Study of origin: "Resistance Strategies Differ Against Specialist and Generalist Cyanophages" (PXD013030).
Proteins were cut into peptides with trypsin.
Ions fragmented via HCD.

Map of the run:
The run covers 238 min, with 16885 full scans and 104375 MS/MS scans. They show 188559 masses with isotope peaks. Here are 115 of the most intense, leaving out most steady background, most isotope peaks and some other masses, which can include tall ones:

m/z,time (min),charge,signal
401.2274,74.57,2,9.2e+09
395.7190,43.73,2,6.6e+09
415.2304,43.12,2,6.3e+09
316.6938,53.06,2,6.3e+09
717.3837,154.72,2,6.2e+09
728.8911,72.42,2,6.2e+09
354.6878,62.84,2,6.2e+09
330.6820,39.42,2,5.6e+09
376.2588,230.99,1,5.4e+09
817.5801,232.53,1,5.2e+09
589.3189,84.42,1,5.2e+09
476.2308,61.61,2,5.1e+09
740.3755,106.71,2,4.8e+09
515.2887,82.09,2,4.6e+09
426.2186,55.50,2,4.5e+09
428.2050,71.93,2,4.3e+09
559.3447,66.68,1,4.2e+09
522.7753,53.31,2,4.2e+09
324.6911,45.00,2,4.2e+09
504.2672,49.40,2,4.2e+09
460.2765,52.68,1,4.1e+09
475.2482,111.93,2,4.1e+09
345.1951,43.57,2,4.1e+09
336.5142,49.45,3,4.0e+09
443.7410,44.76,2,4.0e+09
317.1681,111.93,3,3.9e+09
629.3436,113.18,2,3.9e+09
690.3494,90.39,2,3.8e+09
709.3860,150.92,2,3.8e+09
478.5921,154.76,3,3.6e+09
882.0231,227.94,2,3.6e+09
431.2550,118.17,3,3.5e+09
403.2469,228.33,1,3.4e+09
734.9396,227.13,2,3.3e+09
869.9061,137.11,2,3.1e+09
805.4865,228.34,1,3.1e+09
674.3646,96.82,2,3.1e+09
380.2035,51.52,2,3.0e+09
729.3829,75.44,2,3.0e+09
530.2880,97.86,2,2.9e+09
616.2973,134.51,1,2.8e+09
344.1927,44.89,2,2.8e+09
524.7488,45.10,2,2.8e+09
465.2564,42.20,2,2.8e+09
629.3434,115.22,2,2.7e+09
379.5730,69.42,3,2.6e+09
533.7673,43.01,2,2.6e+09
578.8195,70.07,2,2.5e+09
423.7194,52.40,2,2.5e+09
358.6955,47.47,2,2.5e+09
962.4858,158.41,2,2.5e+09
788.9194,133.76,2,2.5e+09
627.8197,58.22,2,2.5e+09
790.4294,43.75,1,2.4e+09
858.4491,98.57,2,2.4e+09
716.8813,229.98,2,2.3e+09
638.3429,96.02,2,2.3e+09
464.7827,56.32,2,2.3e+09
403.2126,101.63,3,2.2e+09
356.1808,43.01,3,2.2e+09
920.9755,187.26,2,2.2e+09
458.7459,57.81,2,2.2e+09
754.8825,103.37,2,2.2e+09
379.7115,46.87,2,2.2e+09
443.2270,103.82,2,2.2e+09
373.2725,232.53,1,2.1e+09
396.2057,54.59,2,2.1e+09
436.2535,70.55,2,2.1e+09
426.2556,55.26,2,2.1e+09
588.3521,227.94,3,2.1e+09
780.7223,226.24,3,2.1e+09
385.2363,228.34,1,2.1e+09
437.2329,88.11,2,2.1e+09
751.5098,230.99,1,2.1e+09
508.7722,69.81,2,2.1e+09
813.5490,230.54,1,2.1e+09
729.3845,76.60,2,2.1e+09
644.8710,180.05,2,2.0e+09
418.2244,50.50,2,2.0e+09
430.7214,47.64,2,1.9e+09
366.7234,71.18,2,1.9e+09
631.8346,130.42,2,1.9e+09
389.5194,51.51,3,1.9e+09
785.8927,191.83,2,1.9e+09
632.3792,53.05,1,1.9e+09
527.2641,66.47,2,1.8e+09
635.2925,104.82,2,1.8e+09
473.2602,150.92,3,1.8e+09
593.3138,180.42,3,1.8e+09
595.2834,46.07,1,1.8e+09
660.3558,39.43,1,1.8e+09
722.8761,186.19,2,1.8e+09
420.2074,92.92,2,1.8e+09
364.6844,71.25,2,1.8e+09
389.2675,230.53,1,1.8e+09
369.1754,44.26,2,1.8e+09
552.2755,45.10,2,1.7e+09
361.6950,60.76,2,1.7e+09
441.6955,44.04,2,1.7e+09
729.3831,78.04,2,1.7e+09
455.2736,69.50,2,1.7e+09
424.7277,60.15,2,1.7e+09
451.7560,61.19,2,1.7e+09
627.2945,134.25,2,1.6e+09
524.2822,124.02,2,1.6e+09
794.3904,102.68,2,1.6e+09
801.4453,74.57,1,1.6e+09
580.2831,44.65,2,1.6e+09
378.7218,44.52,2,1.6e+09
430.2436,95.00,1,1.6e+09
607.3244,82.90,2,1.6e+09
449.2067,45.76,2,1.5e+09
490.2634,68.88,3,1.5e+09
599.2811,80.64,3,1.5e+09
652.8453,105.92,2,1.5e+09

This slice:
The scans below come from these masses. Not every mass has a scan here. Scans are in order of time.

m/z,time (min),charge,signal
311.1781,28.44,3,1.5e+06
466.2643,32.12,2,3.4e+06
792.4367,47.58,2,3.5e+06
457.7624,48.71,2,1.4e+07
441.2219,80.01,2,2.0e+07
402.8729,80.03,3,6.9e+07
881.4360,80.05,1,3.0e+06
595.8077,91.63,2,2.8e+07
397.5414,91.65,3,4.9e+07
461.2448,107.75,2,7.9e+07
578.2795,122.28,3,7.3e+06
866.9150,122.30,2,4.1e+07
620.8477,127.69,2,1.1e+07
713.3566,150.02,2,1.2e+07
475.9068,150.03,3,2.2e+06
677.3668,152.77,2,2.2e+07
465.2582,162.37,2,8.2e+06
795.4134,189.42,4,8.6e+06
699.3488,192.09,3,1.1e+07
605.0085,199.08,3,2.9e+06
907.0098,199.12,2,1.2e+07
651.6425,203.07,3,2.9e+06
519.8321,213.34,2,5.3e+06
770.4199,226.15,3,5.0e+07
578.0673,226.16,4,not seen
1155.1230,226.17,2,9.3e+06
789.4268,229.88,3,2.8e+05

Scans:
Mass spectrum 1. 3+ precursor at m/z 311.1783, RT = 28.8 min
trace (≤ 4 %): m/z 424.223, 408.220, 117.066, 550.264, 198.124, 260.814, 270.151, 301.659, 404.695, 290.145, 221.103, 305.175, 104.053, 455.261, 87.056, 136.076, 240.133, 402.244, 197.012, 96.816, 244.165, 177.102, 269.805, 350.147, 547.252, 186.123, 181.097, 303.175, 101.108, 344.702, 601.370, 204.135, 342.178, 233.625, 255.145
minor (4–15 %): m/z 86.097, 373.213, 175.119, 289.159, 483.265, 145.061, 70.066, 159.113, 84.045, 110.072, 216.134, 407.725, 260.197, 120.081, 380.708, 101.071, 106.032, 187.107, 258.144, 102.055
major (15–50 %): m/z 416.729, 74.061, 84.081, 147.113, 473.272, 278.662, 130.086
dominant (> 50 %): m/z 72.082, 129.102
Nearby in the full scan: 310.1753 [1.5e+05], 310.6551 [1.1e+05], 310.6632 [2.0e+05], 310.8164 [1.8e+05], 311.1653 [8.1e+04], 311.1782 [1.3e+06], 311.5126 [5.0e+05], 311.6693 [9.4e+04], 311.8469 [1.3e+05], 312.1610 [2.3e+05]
Interpretation: VSGSKPTQK (firm)
Ion assignments: imm P = 70.066, imm V = 72.082, y1++ = 74.061, imm Q-NH3 = 84.045, imm K-NH3 = 84.081, imm Q = 101.071, imm K = 101.108, int(SG-CO) = 117.066, y1-H2O = 129.102, y1-NH3 = 130.086, int(SG) = 145.061, y1 = 147.113, a2 = 159.113, b2 = 187.107, a3 = 216.134, y2-NH3 = 258.144, b6++ = 278.662, parent-H2O+++ = 305.175, y6++ = 344.702, y7++ = 373.213, y8-H2O++ = 407.725, y8-NH3++ = 408.220, y8++ = 416.729, y4-H2O = 455.261, y4 = 473.272, y5 = 601.370

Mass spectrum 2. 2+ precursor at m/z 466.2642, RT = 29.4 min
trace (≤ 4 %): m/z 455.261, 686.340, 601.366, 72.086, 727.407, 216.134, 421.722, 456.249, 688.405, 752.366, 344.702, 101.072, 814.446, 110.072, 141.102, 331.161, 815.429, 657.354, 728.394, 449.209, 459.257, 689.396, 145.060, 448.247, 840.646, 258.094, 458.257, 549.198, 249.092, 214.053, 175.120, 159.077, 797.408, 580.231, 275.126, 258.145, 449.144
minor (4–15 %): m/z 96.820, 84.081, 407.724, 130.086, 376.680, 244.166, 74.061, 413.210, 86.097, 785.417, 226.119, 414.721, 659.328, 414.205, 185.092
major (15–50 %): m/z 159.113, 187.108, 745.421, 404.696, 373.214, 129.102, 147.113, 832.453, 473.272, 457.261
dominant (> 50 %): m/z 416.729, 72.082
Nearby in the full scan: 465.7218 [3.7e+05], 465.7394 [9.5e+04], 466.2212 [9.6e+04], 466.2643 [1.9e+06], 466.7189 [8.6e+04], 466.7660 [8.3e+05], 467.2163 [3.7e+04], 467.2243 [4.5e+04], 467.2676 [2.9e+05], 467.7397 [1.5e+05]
The same neutral mass as scan 1, in a different charge state. Recurring here: scan 1's b2, y1, y4, y5, y6++, y7++ and y8++.
Interpretation: VSGSKPTQK (firm)
Ion assignments: imm V = 72.082, imm T = 74.061, imm K-NH3 = 84.081, imm Q = 101.072, y1-H2O = 129.102, y1-NH3 = 130.086, int(SG) = 145.060, y1 = 147.113, a2 = 159.113, b2 = 187.108, a3 = 216.134, b3-H2O = 226.119, y2-NH3 = 258.145, b4 = 331.161, y6++ = 344.702, y7++ = 373.214, y8-H2O++ = 407.724, y8++ = 416.729, y4-H2O = 455.261, y4-NH3 = 456.249, parent-H2O++ = 457.261, b5 = 459.257, y4 = 473.272, y5 = 601.366, b7 = 657.354, y6 = 688.405, y7-H2O = 727.407, y7-NH3 = 728.394, y7 = 745.421, b8 = 785.417, y8-H2O = 814.446, y8-NH3 = 815.429, y8 = 832.453

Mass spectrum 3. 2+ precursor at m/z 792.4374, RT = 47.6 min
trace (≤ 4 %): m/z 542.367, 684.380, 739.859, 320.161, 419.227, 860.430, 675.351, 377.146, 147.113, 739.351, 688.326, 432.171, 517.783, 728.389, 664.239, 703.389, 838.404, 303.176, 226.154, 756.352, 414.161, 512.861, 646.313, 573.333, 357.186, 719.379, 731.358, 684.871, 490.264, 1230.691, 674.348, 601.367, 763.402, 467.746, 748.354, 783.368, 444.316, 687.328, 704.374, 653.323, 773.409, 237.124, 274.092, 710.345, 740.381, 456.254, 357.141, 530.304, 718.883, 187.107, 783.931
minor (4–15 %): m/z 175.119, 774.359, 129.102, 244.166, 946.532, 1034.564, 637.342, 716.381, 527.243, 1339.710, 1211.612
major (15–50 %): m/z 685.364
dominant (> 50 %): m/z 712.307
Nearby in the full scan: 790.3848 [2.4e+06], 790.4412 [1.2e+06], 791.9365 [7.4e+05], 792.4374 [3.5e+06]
Interpretation: KSHANVPVNTYKPK via the M+1 peak (fair)
Ion assignments: y1-H2O = 129.102, y1 = 147.113, y2-H2O = 226.154, y2 = 244.166, b6 = 637.342, y12++ = 684.380, b7-H2O = 716.381, b13++ = 718.883, y13-NH3++ = 719.379, y8 = 946.532, b11 = 1211.612, y11 = 1230.691, b12 = 1339.710

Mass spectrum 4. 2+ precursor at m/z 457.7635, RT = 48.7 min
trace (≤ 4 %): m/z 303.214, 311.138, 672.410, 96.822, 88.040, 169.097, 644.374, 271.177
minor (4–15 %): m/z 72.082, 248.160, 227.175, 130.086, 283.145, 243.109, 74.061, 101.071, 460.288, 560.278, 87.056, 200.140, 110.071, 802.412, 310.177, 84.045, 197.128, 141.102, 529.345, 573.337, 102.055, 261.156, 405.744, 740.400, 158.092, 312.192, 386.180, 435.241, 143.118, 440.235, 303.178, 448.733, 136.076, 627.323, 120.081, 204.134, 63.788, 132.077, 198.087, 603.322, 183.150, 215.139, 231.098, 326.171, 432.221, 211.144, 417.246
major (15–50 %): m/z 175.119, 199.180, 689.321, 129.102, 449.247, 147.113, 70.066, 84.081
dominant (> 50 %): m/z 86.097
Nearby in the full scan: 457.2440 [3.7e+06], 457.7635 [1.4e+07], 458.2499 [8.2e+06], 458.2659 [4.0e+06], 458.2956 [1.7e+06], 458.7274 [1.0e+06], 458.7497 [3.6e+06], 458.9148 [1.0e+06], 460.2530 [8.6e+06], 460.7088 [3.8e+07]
Interpretation: NRDQLLR (good)
Ion assignments: imm Q-NH3 = 84.045, imm L/I = 86.097, a1 = 87.056, imm D = 88.040, imm Q = 101.071, y1-NH3 = 158.092, y1 = 175.119, y2-NH3 = 271.177, b3 = 386.180, parent-NH3++ = 449.247, y4 = 529.345, b5 = 627.323, y5 = 644.374, b6 = 740.400

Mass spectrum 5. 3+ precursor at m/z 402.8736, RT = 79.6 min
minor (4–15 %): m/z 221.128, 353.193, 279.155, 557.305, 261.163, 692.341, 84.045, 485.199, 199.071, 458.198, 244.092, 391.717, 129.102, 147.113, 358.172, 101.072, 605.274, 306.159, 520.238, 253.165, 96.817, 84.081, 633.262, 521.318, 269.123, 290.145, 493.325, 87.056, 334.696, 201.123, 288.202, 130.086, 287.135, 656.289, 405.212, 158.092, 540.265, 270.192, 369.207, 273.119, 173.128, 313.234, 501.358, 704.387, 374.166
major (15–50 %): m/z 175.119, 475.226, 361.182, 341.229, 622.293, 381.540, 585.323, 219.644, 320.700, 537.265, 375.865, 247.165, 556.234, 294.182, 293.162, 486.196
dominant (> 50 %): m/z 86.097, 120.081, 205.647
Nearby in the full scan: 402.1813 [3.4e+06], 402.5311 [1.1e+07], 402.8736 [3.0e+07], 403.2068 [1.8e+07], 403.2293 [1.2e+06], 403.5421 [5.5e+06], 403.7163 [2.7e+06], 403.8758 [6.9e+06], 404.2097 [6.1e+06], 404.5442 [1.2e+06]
Interpretation: LRAPM[+15.9949]FNADR (firm)
Ion assignments: imm L/I = 86.097, imm N = 87.056, imm F = 120.081, y1-NH3 = 158.092, y1 = 175.119, b4++ = 219.644, b2-NH3 = 253.165, b2 = 270.192, y2-NH3 = 273.119, y2 = 290.145, b5++ = 293.162, a3 = 313.234, b3 = 341.229, y3 = 361.182, parent-CH4SO+++ = 381.540, y4-NH3 = 458.198, y4 = 475.226, b5-CH4SO = 521.318, b5 = 585.323, y5 = 622.293

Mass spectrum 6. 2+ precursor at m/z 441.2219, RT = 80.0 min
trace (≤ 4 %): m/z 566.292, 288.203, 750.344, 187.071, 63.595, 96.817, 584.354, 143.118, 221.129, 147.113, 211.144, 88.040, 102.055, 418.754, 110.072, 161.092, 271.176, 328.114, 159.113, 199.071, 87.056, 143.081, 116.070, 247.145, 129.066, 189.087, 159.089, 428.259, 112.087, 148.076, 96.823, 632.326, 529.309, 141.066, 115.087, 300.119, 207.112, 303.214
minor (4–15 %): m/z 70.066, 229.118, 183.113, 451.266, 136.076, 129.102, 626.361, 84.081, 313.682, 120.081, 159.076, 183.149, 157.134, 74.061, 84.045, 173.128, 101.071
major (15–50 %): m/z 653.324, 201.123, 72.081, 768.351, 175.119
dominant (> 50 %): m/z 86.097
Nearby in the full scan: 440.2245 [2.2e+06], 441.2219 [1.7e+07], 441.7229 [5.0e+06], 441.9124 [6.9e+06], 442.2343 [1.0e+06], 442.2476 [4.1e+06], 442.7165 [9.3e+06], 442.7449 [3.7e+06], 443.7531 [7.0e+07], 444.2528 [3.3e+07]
Interpretation: LDSDYLR (firm)
Ion assignments: imm L/I = 86.097, imm D = 88.040, imm R-NH3 = 112.087, imm Y = 136.076, y1 = 175.119, a2 = 201.123, b2 = 229.118, y2-NH3 = 271.176, y2 = 288.203, y3 = 451.266, y4 = 566.292, y5 = 653.324, y6-H2O = 750.344, y6 = 768.351

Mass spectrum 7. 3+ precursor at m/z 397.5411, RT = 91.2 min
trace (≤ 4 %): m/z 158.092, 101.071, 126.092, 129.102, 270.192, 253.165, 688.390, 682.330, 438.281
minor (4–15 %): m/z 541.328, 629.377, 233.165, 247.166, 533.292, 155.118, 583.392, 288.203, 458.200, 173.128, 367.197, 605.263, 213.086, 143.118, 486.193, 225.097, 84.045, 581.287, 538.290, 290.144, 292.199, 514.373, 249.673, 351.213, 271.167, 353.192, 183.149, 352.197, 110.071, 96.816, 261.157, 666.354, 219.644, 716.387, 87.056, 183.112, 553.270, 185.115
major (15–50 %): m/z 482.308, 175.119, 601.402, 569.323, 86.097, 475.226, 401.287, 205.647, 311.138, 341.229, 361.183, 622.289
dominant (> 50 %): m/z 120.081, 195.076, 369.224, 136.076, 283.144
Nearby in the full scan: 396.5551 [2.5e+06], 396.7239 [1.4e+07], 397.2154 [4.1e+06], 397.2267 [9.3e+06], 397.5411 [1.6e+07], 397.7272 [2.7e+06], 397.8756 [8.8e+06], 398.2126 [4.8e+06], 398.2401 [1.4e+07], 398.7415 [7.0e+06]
Against scan 5, this peptide measures about 16.00 Da lighter. Shared peaks include that scan's b2, b3, b4++, y1, y2, y3, y4 and y5. Moved by the same mass: that scan's b5 to 569.323.
Interpretation: LRAPMFNADR (firm)
Ion assignments: imm L/I = 86.097, imm N = 87.056, imm F = 120.081, y1-NH3 = 158.092, y1 = 175.119, b4++ = 219.644, b2-NH3 = 253.165, b2 = 270.192, y2 = 290.144, b3 = 341.229, y3 = 361.183, b4 = 438.281, y4-NH3 = 458.200, y4 = 475.226, a5 = 541.328, b5 = 569.323, y5-NH3 = 605.263, y5 = 622.289, b6 = 716.387

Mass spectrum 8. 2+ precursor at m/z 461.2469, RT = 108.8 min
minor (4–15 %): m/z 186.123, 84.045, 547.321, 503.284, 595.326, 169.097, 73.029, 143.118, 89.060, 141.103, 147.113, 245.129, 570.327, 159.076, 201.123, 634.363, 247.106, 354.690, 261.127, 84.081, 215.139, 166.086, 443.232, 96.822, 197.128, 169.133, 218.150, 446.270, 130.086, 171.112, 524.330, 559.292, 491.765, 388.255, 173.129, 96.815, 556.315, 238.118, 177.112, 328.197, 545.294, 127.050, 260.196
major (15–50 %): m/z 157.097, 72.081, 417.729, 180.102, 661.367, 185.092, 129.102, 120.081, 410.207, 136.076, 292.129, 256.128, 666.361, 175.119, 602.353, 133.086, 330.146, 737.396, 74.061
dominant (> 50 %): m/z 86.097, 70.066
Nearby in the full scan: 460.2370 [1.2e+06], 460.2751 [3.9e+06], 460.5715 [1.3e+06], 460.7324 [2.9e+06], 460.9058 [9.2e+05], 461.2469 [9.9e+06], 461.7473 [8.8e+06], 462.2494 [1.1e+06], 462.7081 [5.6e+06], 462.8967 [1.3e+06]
Interpretation: SPAAGKPFF (firm)
Ion assignments: imm P = 70.066, imm K-NH3 = 84.081, imm F = 120.081, a2 = 157.097, y1 = 166.086, b2 = 185.092, b3-H2O = 238.118, b3 = 256.128, int(AAGK) = 328.197, y3 = 410.207, y8++ = 417.729, y5 = 595.326, y6 = 666.361, y7 = 737.396

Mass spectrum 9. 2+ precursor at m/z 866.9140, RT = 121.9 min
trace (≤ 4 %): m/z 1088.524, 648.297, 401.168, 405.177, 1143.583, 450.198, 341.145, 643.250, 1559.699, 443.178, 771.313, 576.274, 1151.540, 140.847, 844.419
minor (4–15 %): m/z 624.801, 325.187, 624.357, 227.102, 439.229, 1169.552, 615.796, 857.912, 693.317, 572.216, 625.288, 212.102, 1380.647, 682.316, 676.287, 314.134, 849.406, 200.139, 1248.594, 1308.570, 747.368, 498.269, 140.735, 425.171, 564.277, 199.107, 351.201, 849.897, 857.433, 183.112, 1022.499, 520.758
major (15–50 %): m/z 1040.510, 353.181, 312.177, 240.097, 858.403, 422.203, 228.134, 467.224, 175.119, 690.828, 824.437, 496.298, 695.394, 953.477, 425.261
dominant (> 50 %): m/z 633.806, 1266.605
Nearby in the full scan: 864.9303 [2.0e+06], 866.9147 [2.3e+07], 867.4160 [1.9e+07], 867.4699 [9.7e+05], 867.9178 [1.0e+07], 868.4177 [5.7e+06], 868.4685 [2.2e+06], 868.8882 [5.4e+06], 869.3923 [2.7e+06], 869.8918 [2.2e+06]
Interpretation: [-17.0265]-QQLNPESEEAQALHR (firm)
Ion assignments: y1 = 175.119, int(PE-CO) = 199.107, int(LN-CO) = 200.139, a2 = 212.102, int(PE) = 227.102, int(LN) = 228.134, b2 = 240.097, y2 = 312.177, int(PES) = 314.134, a3 = 325.187, int(NPE) = 341.145, b3 = 353.181, y3 = 425.261, a4 = 439.229, int(PESE) = 443.178, b4-NH3 = 450.198, b4 = 467.224, y4 = 496.298, y9++ = 520.758, b5 = 564.277, int(PESEE) = 572.216, y10-H2O++ = 576.274, y5 = 624.357, y11-H2O++ = 624.801, y11-NH3++ = 625.288, y11++ = 633.806, b6-NH3 = 676.287, y12-NH3++ = 682.316, y12++ = 690.828, b6 = 693.317, y6 = 695.394, y13++ = 747.368, y7 = 824.437, parent-H2O++ = 857.912, parent-NH3++ = 858.403, y8 = 953.477, y9-H2O = 1022.499, y9 = 1040.510, y10-H2O = 1151.540, y10 = 1169.552, y11-H2O = 1248.594, y11 = 1266.605, b12 = 1308.570, y12 = 1380.647

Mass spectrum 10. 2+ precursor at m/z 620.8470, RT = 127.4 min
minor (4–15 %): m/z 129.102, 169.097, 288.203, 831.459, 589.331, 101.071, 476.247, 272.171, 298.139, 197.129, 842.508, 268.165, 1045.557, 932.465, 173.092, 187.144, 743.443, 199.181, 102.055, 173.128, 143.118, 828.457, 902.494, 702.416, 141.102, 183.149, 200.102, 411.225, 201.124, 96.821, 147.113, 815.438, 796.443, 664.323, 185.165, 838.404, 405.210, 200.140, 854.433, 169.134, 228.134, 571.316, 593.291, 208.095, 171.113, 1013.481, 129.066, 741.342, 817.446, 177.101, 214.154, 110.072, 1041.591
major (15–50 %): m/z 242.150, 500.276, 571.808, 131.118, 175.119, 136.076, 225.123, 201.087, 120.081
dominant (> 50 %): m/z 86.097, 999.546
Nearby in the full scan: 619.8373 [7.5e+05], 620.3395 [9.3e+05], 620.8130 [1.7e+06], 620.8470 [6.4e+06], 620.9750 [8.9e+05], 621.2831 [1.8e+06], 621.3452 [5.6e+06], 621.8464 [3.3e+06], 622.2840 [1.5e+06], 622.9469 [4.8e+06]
Interpretation: LQPAELIATER (firm)
Ion assignments: imm L/I = 86.097, imm Q = 101.071, imm E = 102.055, int(PA-CO) = 141.102, int(PA) = 169.097, int(AT) = 173.092, y1 = 175.119, int(AE) = 201.087, a2 = 214.154, b2-NH3 = 225.123, b2 = 242.150, int(PAE) = 298.139, y3 = 405.210, int(PAEL) = 411.225, y4 = 476.247, y9++ = 500.276, y5-H2O = 571.316, y5 = 589.331, y6 = 702.416, y7 = 831.459, y8 = 902.494, y9 = 999.546

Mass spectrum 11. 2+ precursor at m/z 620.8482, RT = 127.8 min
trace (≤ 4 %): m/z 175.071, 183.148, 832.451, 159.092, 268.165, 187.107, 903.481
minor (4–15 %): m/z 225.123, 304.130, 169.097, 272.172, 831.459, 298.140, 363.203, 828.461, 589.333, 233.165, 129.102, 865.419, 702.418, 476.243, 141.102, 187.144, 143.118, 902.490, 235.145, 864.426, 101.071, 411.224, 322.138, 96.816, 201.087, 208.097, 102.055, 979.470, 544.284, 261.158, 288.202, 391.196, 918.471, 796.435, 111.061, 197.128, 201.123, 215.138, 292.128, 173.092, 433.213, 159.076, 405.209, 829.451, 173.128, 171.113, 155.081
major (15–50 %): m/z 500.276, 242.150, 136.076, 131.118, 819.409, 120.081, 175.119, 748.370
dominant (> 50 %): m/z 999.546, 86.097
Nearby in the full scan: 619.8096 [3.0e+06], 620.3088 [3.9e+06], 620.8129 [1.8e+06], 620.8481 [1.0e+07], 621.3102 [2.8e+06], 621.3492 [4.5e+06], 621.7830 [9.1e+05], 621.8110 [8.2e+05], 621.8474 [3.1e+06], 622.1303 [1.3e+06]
The same precursor as scan 10 and at about the same time. Shared peaks include scan 10's y3, y4, y5, y6, y7, y8, y9 and y9++.
Interpretation: LQPAELIATER (firm)
Ion assignments: imm L/I = 86.097, imm Q = 101.071, imm E = 102.055, int(PA-CO) = 141.102, int(AT-H2O) = 155.081, int(PA) = 169.097, int(AT) = 173.092, y1 = 175.119, int(AE) = 201.087, b2-NH3 = 225.123, b2 = 242.150, int(PAE) = 298.140, y3 = 405.209, int(PAEL) = 411.224, y4 = 476.243, y9++ = 500.276, y5 = 589.333, y6 = 702.418, y7 = 831.459, y8 = 902.490, y9 = 999.546

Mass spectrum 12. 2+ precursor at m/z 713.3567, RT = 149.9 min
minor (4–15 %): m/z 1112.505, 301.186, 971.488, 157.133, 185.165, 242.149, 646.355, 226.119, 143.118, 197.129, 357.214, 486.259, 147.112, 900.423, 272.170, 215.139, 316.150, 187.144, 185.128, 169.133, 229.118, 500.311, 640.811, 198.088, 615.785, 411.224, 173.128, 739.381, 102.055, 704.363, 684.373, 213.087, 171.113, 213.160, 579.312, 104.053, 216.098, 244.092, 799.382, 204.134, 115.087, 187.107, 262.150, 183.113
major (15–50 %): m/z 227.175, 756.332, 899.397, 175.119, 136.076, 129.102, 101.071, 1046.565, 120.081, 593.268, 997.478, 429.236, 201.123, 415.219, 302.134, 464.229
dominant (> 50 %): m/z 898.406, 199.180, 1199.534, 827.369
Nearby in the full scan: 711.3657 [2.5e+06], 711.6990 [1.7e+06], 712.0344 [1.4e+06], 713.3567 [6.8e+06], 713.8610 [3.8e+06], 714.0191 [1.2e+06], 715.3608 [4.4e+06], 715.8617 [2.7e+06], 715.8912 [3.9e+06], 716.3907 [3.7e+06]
Interpretation: LLSDVAAYEAMSR (firm)
Ion assignments: imm E = 102.055, imm M = 104.053, imm Y = 136.076, int(VA-CO) = 143.118, int(VA) = 171.113, int(LS-CO) = 173.128, y1 = 175.119, int(LS-H2O) = 183.113, a2 = 199.180, int(LS) = 201.123, b2 = 227.175, int(VAA) = 242.149, y2 = 262.150, int(SDV) = 302.134, int(LSD) = 316.150, b4-H2O = 411.224, int(LSDV) = 415.219, b4 = 429.236, y4 = 464.229, y5 = 593.268, y6 = 756.332, y7 = 827.369, y8 = 898.406, y9 = 997.478, y10 = 1112.505, y11 = 1199.534

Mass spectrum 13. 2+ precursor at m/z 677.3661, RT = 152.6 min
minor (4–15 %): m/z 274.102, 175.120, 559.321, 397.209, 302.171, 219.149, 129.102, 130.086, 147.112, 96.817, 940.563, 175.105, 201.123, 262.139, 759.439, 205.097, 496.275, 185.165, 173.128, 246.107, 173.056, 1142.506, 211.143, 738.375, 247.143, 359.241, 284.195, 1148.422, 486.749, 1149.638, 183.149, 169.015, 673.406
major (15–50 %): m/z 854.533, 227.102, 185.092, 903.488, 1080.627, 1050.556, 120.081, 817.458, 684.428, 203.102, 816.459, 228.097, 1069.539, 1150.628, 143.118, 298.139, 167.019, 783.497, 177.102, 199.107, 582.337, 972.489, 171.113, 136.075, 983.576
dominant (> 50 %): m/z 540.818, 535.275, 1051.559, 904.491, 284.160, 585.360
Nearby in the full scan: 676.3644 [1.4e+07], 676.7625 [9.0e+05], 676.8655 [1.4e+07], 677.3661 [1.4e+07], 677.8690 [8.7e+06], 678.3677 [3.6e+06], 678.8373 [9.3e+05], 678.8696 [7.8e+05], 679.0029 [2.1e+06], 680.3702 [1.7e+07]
Interpretation: DGTPEAVVPLLDK (firm)
Ion assignments: y1-H2O = 129.102, y1-NH3 = 130.086, y1 = 147.112, b2 = 173.056, a3 = 246.107, y2 = 262.139, b3 = 274.102, int(PEA) = 298.139, int(PEAV) = 397.209, int(PEAVV) = 496.275, y10++ = 540.818, y11-H2O++ = 582.337, y5 = 585.360, y6 = 684.428, y7 = 783.497, y8 = 854.533, y9 = 983.576, y10 = 1080.627

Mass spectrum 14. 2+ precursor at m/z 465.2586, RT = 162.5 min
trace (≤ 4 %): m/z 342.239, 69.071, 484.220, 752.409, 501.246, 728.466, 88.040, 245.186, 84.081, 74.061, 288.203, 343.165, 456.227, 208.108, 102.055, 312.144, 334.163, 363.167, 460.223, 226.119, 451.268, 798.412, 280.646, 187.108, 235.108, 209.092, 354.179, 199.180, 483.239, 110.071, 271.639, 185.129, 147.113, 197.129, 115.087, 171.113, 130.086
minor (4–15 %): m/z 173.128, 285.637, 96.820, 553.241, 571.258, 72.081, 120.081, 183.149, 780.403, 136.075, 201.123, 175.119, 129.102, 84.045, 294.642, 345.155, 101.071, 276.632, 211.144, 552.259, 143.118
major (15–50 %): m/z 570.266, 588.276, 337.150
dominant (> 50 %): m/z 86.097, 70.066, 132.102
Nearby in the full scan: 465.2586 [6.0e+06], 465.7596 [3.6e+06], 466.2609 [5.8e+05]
Interpretation: QPQFSPLI (firm)
Ion assignments: imm P = 70.066, imm Q-NH3 = 84.045, imm L/I = 86.097, a1 = 101.071, imm F = 120.081, y1 = 132.102, int(PL-CO) = 183.149, b2-H2O = 208.108, b2-NH3 = 209.092, int(PL) = 211.144, b2 = 226.119, int(FS) = 235.108, y2 = 245.186, b3-NH3 = 337.150, y3 = 342.239, int(QFS-H2O) = 345.155, b3 = 354.179, int(QFS) = 363.167, int(PQFS) = 460.223, b4-H2O = 483.239, b4-NH3 = 484.220, b4 = 501.246, b5-H2O = 570.266, b5 = 588.276, b7-H2O = 780.403, b7 = 798.412

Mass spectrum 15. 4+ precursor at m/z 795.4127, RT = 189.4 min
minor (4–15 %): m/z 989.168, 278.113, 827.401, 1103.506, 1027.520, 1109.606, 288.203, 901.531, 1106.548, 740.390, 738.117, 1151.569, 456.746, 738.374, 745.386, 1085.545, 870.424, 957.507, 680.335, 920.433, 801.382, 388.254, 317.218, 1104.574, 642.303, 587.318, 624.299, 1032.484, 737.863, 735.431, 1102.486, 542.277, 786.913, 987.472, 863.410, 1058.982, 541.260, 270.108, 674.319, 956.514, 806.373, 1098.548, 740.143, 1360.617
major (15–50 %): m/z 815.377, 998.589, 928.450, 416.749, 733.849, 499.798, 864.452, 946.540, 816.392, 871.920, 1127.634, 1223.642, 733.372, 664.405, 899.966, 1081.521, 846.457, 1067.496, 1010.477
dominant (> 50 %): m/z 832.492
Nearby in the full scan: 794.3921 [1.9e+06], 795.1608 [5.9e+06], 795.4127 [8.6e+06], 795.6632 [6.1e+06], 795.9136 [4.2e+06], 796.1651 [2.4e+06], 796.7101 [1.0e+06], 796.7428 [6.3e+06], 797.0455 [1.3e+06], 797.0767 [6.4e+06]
Interpretation: LVPGN[+0.9840]GTITINGRPGDNYLNYNPAYIAAVK via the M+2 peak (tentative); alternatively LVPGNGTITIN[+0.9840]GRPGDNYLNYNPAYIAAVK via the M+2 peak (speculative); alternatively LVPGNGTITINGRPGDN[+0.9840]YLNYNPAYIAAVK via the M+2 peak (speculative)
Ion assignments for the leading candidate: int(PGN[+0.9840]) = 270.108, y3 = 317.218, y4 = 388.254, y8++ = 416.749, int(PGN[+0.9840]GTI) = 541.260, int(PAYIAA) = 587.318, y6 = 664.405, y7 = 735.431, y8 = 832.492, y23+++ = 846.457, y9 = 946.540, y10 = 1109.606, y11 = 1223.642

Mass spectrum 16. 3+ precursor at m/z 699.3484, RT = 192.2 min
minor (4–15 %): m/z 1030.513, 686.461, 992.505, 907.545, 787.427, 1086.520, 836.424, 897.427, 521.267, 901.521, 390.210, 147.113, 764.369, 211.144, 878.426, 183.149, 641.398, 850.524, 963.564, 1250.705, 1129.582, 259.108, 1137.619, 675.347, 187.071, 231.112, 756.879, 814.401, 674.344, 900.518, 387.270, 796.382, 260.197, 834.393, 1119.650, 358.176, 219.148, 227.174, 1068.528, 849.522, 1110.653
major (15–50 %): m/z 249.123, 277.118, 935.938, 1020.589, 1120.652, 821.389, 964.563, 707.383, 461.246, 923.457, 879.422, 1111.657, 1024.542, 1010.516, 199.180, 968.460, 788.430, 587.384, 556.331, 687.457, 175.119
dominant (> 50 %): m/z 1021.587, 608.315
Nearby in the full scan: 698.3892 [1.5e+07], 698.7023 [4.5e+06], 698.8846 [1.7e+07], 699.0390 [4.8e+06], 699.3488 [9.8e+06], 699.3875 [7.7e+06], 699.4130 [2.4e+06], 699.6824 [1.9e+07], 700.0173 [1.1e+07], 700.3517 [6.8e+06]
Interpretation: [-17.0265]-QLQKEDATIYSEVFATNR (firm)
Ion assignments: y1 = 175.119, y3 = 390.210, y4 = 461.246, y5 = 608.315, y6 = 707.383, b7 = 796.382, y7 = 836.424, b8-H2O = 879.422, b8 = 897.427, y8 = 923.457, b9-H2O = 992.505, b9 = 1010.516, y9 = 1086.520
Further peaks fit a co-eluting peptide: GEVPLILIDAAER (2+, m/z 698.39): b2 = 187.071, y6 = 674.344, y7 = 787.427, y8 = 900.518, b10 = 1021.587, y10 = 1110.653

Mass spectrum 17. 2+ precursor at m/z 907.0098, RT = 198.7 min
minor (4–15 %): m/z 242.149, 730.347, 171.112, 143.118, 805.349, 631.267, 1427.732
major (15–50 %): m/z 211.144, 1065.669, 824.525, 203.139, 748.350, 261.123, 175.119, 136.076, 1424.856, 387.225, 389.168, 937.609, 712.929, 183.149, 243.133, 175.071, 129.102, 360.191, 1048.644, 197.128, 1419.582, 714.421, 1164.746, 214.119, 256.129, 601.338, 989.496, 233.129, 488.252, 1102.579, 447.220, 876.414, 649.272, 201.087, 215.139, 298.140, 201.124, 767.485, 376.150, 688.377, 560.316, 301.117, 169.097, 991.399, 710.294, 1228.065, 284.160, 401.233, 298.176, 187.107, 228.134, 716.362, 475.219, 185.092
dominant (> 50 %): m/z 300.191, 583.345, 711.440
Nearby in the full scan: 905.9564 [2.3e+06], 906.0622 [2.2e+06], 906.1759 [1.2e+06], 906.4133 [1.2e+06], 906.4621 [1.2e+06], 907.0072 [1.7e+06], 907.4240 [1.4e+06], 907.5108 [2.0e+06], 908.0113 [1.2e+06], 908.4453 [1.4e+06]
Interpretation: SSVDPYVQLLKPVSPLA (firm)
Ion assignments: imm Y = 136.076, int(SV-H2O) = 169.097, b2 = 175.071, int(PL-CO) = 183.149, int(SP) = 185.092, int(SV) = 187.107, int(PV) = 197.128, y2 = 203.139, int(PL) = 211.144, int(VQ) = 228.134, int(PY-CO) = 233.129, int(QL) = 242.149, b3-H2O = 256.129, int(PY) = 261.123, int(PVS) = 284.160, int(SPL) = 298.176, y3 = 300.191, int(PYV) = 360.191, int(DPY) = 376.150, y4 = 387.225, b4 = 389.168, int(VDPY) = 475.219, int(PYVQ) = 488.252, y6 = 583.345, int(PYVQL) = 601.338, b6-H2O = 631.267, y7 = 711.440, y13++ = 712.929, int(PYVQLL) = 714.421, b7-H2O = 730.347, b7 = 748.350, y8 = 824.525, b8 = 876.414, y9 = 937.609, b9 = 989.496, y10-NH3 = 1048.644, y10 = 1065.669, b10 = 1102.579, y11 = 1164.746, y13 = 1424.856

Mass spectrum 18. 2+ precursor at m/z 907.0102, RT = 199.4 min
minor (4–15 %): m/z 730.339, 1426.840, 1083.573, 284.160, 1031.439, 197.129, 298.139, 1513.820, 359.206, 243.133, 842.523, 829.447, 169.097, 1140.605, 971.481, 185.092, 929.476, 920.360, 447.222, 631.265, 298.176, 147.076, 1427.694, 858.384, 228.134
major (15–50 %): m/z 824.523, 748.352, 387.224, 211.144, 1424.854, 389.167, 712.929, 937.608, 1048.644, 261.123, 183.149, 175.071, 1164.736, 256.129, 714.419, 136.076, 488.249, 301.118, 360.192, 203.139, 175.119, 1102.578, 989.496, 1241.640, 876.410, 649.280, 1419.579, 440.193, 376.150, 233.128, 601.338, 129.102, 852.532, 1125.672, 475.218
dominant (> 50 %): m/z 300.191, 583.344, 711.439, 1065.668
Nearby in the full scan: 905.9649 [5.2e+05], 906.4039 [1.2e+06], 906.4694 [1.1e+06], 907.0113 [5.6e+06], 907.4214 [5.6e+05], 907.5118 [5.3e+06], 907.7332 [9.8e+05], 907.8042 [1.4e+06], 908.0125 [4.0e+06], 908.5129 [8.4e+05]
The same precursor as scan 17. The peaks in common include scan 17's y6, y7, y8, y9, y10, y11, y13 and y13++.
Interpretation: SSVDPYVQLLKPVSPLA (firm)
Ion assignments: imm Y = 136.076, a2 = 147.076, b2 = 175.071, int(PL-CO) = 183.149, int(SP) = 185.092, int(PV) = 197.129, y2 = 203.139, int(PL) = 211.144, int(VQ) = 228.134, int(PY-CO) = 233.128, b3-H2O = 256.129, int(PY) = 261.123, int(PVS) = 284.160, int(SPL) = 298.176, y3 = 300.191, int(PYV) = 360.192, int(DPY) = 376.150, y4 = 387.224, b4 = 389.167, int(VDPY) = 475.218, int(PYVQ) = 488.249, y6 = 583.344, int(PYVQL) = 601.338, b6 = 649.280, y7 = 711.439, y13++ = 712.929, int(PYVQLL) = 714.419, b7-H2O = 730.339, b7 = 748.352, y8 = 824.523, b8 = 876.410, y9 = 937.608, b9-H2O = 971.481, b9 = 989.496, y10-NH3 = 1048.644, y10 = 1065.668, b10 = 1102.578, y11 = 1164.736, y13 = 1424.854, b14 = 1513.820

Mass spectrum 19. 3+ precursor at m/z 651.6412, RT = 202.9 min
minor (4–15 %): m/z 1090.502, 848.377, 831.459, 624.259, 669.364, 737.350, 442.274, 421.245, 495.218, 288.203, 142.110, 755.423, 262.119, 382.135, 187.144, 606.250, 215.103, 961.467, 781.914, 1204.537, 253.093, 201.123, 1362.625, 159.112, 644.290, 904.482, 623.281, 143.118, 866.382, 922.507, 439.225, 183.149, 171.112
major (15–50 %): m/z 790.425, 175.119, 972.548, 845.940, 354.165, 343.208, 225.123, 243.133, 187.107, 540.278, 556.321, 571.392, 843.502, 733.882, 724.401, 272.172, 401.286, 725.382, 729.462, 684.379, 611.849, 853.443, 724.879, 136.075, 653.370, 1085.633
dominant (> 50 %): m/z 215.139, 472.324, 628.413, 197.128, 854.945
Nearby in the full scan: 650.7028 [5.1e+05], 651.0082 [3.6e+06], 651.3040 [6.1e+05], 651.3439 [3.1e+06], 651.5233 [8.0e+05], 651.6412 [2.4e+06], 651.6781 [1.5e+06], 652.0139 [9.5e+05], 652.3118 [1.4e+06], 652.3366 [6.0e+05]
Interpretation: DVFNFMLSDEAQNVAPR (firm)
Ion assignments: y1 = 175.119, a2 = 187.107, b2 = 215.103, y2 = 272.172, y3 = 343.208, y4 = 442.274, y5 = 556.321, b5-NH3 = 606.250, b5 = 623.281, y6 = 684.379, y7 = 755.423
Further peaks fit a co-eluting peptide: EIELEDHIENTGVALIR (3+, m/z 651.01): b2 = 243.133, y2 = 288.203, y3 = 401.286, y4 = 472.324, y5 = 571.392, y6 = 628.413, y7 = 729.462, y8 = 843.502, y9 = 972.548, y10 = 1085.633

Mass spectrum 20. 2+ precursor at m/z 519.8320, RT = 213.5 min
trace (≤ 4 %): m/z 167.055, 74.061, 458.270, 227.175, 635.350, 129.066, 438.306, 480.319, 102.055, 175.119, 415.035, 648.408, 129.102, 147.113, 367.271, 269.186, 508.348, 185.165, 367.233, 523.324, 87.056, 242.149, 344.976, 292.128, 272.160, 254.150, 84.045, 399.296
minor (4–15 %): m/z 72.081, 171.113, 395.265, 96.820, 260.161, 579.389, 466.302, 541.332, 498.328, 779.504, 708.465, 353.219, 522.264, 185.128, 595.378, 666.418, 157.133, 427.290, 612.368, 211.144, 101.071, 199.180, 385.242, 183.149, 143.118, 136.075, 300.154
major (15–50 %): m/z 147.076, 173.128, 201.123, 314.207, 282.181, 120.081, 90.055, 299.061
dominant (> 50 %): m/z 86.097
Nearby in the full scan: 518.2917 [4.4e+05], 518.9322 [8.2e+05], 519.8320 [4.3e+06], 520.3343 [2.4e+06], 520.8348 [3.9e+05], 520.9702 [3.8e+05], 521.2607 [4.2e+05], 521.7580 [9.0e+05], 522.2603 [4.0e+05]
Interpretation: SLLIAPLALGA (firm)
Ion assignments: imm L/I = 86.097, y1 = 90.055, y2-H2O = 129.066, int(LG-CO) = 143.118, y2 = 147.076, int(IA-CO) = 157.133, int(LG) = 171.113, a2 = 173.128, int(PL-CO) = 183.149, int(IA) = 185.128, int(LL-CO) = 199.180, b2 = 201.123, int(PL) = 211.144, int(LL) = 227.175, y3-H2O = 242.149, y3 = 260.161, int(IAP) = 282.181, b3 = 314.207, int(APLA) = 353.219, int(LIAP) = 395.265, a4 = 399.296, b4 = 427.290, b5-H2O = 480.319, b5 = 498.328, y6 = 541.332, b6 = 595.378, y7 = 612.368, b7 = 708.465, b8 = 779.504

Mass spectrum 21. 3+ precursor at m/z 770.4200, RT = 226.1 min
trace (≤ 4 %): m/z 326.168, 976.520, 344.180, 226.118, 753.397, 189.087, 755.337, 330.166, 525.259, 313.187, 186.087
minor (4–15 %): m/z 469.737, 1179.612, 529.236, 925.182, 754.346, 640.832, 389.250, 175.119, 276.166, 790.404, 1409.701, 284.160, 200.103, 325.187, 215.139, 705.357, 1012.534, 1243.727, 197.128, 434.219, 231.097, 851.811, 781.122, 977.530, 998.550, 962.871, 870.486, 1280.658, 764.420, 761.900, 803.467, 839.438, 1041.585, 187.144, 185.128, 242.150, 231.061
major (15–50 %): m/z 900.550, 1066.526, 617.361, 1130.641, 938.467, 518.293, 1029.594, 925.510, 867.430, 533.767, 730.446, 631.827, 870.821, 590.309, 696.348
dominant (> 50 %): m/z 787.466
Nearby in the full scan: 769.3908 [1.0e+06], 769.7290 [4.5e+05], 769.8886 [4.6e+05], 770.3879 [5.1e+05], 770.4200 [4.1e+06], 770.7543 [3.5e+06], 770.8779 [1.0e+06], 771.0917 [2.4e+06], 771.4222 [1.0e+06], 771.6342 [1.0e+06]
Interpretation: DDAARPQIAQLTELGLVELTR (firm)
Ion assignments: y1 = 175.119, int(IA) = 185.128, int(LT-CO) = 187.144, int(LT-H2O) = 197.128, int(AQ) = 200.103, int(LT) = 215.139, int(PQ) = 226.118, b2 = 231.061, int(TE) = 231.097, int(QI) = 242.150, y2 = 276.166, int(QIA) = 313.187, int(LTE-H2O) = 326.168, int(LTE) = 344.180, y3 = 389.250, b8++ = 434.219, b9++ = 469.737, y4 = 518.293, b10-NH3++ = 525.259, b5 = 529.236, b10++ = 533.767, b11++ = 590.309, y5 = 617.361, b12-H2O++ = 631.827, b12++ = 640.832, b13-H2O++ = 696.348, b13++ = 705.357, y6 = 730.446, b7 = 754.346, b14++ = 761.900, parent-H2O+++ = 764.420, y7 = 787.466, b15++ = 790.404, a8 = 839.438, b8 = 867.430, y8 = 900.550, b9 = 938.467, y9 = 1029.594, b10 = 1066.526, y10 = 1130.641, b11 = 1179.612, y11 = 1243.727, b12 = 1280.658, b13 = 1409.701

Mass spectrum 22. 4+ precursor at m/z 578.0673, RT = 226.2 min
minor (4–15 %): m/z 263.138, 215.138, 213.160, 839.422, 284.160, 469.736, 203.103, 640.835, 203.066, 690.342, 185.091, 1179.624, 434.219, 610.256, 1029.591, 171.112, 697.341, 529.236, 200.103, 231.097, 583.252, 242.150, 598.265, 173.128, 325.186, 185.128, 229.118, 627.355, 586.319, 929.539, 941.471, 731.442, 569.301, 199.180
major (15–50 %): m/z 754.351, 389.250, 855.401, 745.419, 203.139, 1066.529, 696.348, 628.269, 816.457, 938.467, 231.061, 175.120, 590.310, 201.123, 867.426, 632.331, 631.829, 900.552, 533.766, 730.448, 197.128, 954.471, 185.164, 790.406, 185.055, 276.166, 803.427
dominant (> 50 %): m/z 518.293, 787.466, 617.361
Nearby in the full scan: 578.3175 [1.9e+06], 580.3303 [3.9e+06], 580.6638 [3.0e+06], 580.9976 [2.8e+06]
Same neutral mass as scan 21, at another charge and at about the same time. The peaks in common include scan 21's y2, y3, y4, y5, y6, y7, y8 and y9.
Interpretation: DDAARPQIAQLTELGLVELTR (firm)
Ion assignments: int(LG) = 171.112, y1 = 175.120, int(IA) = 185.128, int(LV-CO) = 185.164, int(LT-H2O) = 197.128, int(AQ) = 200.103, int(VE-CO) = 201.123, a2 = 203.066, int(TE-CO) = 203.103, int(LV) = 213.160, int(LT) = 215.138, int(VE) = 229.118, b2 = 231.061, int(TE) = 231.097, int(QI) = 242.150, y2 = 276.166, y3 = 389.250, b8++ = 434.219, b9++ = 469.736, y4 = 518.293, b5 = 529.236, b10++ = 533.766, b11++ = 590.310, y5 = 617.361, b12-H2O++ = 631.829, b12-H2O++ isotope = 632.331, b12++ = 640.835, b13-H2O++ = 696.348, y6 = 730.448, b7 = 754.351, y7 = 787.466, b15++ = 790.406, b8 = 867.426, y8 = 900.552, b9 = 938.467, y9 = 1029.591, b10 = 1066.529, b11 = 1179.624

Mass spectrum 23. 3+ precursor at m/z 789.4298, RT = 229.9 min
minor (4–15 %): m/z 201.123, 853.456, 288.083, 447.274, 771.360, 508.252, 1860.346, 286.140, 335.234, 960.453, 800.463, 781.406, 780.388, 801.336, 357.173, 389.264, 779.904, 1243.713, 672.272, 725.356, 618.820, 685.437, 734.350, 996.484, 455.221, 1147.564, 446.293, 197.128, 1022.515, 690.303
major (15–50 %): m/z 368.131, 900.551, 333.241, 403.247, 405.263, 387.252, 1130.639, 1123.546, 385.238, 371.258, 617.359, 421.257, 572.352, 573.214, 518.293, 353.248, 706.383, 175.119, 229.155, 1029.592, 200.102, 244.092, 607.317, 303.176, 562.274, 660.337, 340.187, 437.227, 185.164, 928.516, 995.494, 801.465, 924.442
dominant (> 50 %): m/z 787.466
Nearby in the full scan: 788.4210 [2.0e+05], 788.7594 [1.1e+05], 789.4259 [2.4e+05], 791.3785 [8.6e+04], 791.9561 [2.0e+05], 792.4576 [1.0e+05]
Interpretation: [+57.0215]-DDAARPQIAQLTELGLVELTR (speculative); alternatively DD[+57.0215]AARPQIAQLTELGLVELTR (speculative); alternatively D[+57.0215]DAARPQIAQLTELGLVELTR (speculative)
Ion assignments for the leading candidate: y1 = 175.119, b2 = 288.083, y4 = 518.293, b10++ = 562.274, y5 = 617.359, b11++ = 618.820, b12-H2O++ = 660.337, b13-NH3++ = 725.356, b14-H2O++ = 781.406, y7 = 787.466, y8 = 900.551, b8 = 924.442, b9 = 995.494, y9 = 1029.592, b10 = 1123.546, y10 = 1130.639, y11 = 1243.713

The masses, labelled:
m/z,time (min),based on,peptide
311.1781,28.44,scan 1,VSGSKPTQK
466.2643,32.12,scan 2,VSGSKPTQK
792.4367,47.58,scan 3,KSHANVPVNTYKPK via the M+1 peak (uncertain)
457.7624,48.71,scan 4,NRDQLLR
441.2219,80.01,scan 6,LDSDYLR
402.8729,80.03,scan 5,LRAPM[+15.9949]FNADR
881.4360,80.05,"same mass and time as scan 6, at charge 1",LDSDYLR
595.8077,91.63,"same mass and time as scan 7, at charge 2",LRAPMFNADR
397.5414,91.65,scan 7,LRAPMFNADR
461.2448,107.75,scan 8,SPAAGKPFF
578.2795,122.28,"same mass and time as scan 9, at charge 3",[-17.0265]-QQLNPESEEAQALHR
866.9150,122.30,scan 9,[-17.0265]-QQLNPESEEAQALHR
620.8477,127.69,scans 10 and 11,LQPAELIATER
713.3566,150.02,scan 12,LLSDVAAYEAMSR
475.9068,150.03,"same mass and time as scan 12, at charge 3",LLSDVAAYEAMSR
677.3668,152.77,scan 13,DGTPEAVVPLLDK
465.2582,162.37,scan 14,QPQFSPLI
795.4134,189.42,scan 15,LVPGN[+0.9840]GTITINGRPGDNYLNYNPAYIAAVK via the M+2 peak (uncertain)
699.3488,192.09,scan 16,[-17.0265]-QLQKEDATIYSEVFATNR
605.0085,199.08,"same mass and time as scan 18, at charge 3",SSVDPYVQLLKPVSPLA
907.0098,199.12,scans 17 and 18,SSVDPYVQLLKPVSPLA
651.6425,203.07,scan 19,DVFNFMLSDEAQNVAPR
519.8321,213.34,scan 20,SLLIAPLALGA
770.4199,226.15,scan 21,DDAARPQIAQLTELGLVELTR
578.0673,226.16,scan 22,DDAARPQIAQLTELGLVELTR
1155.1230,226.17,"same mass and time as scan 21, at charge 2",DDAARPQIAQLTELGLVELTR
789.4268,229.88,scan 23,[+57.0215]-DDAARPQIAQLTELGLVELTR (only a guess)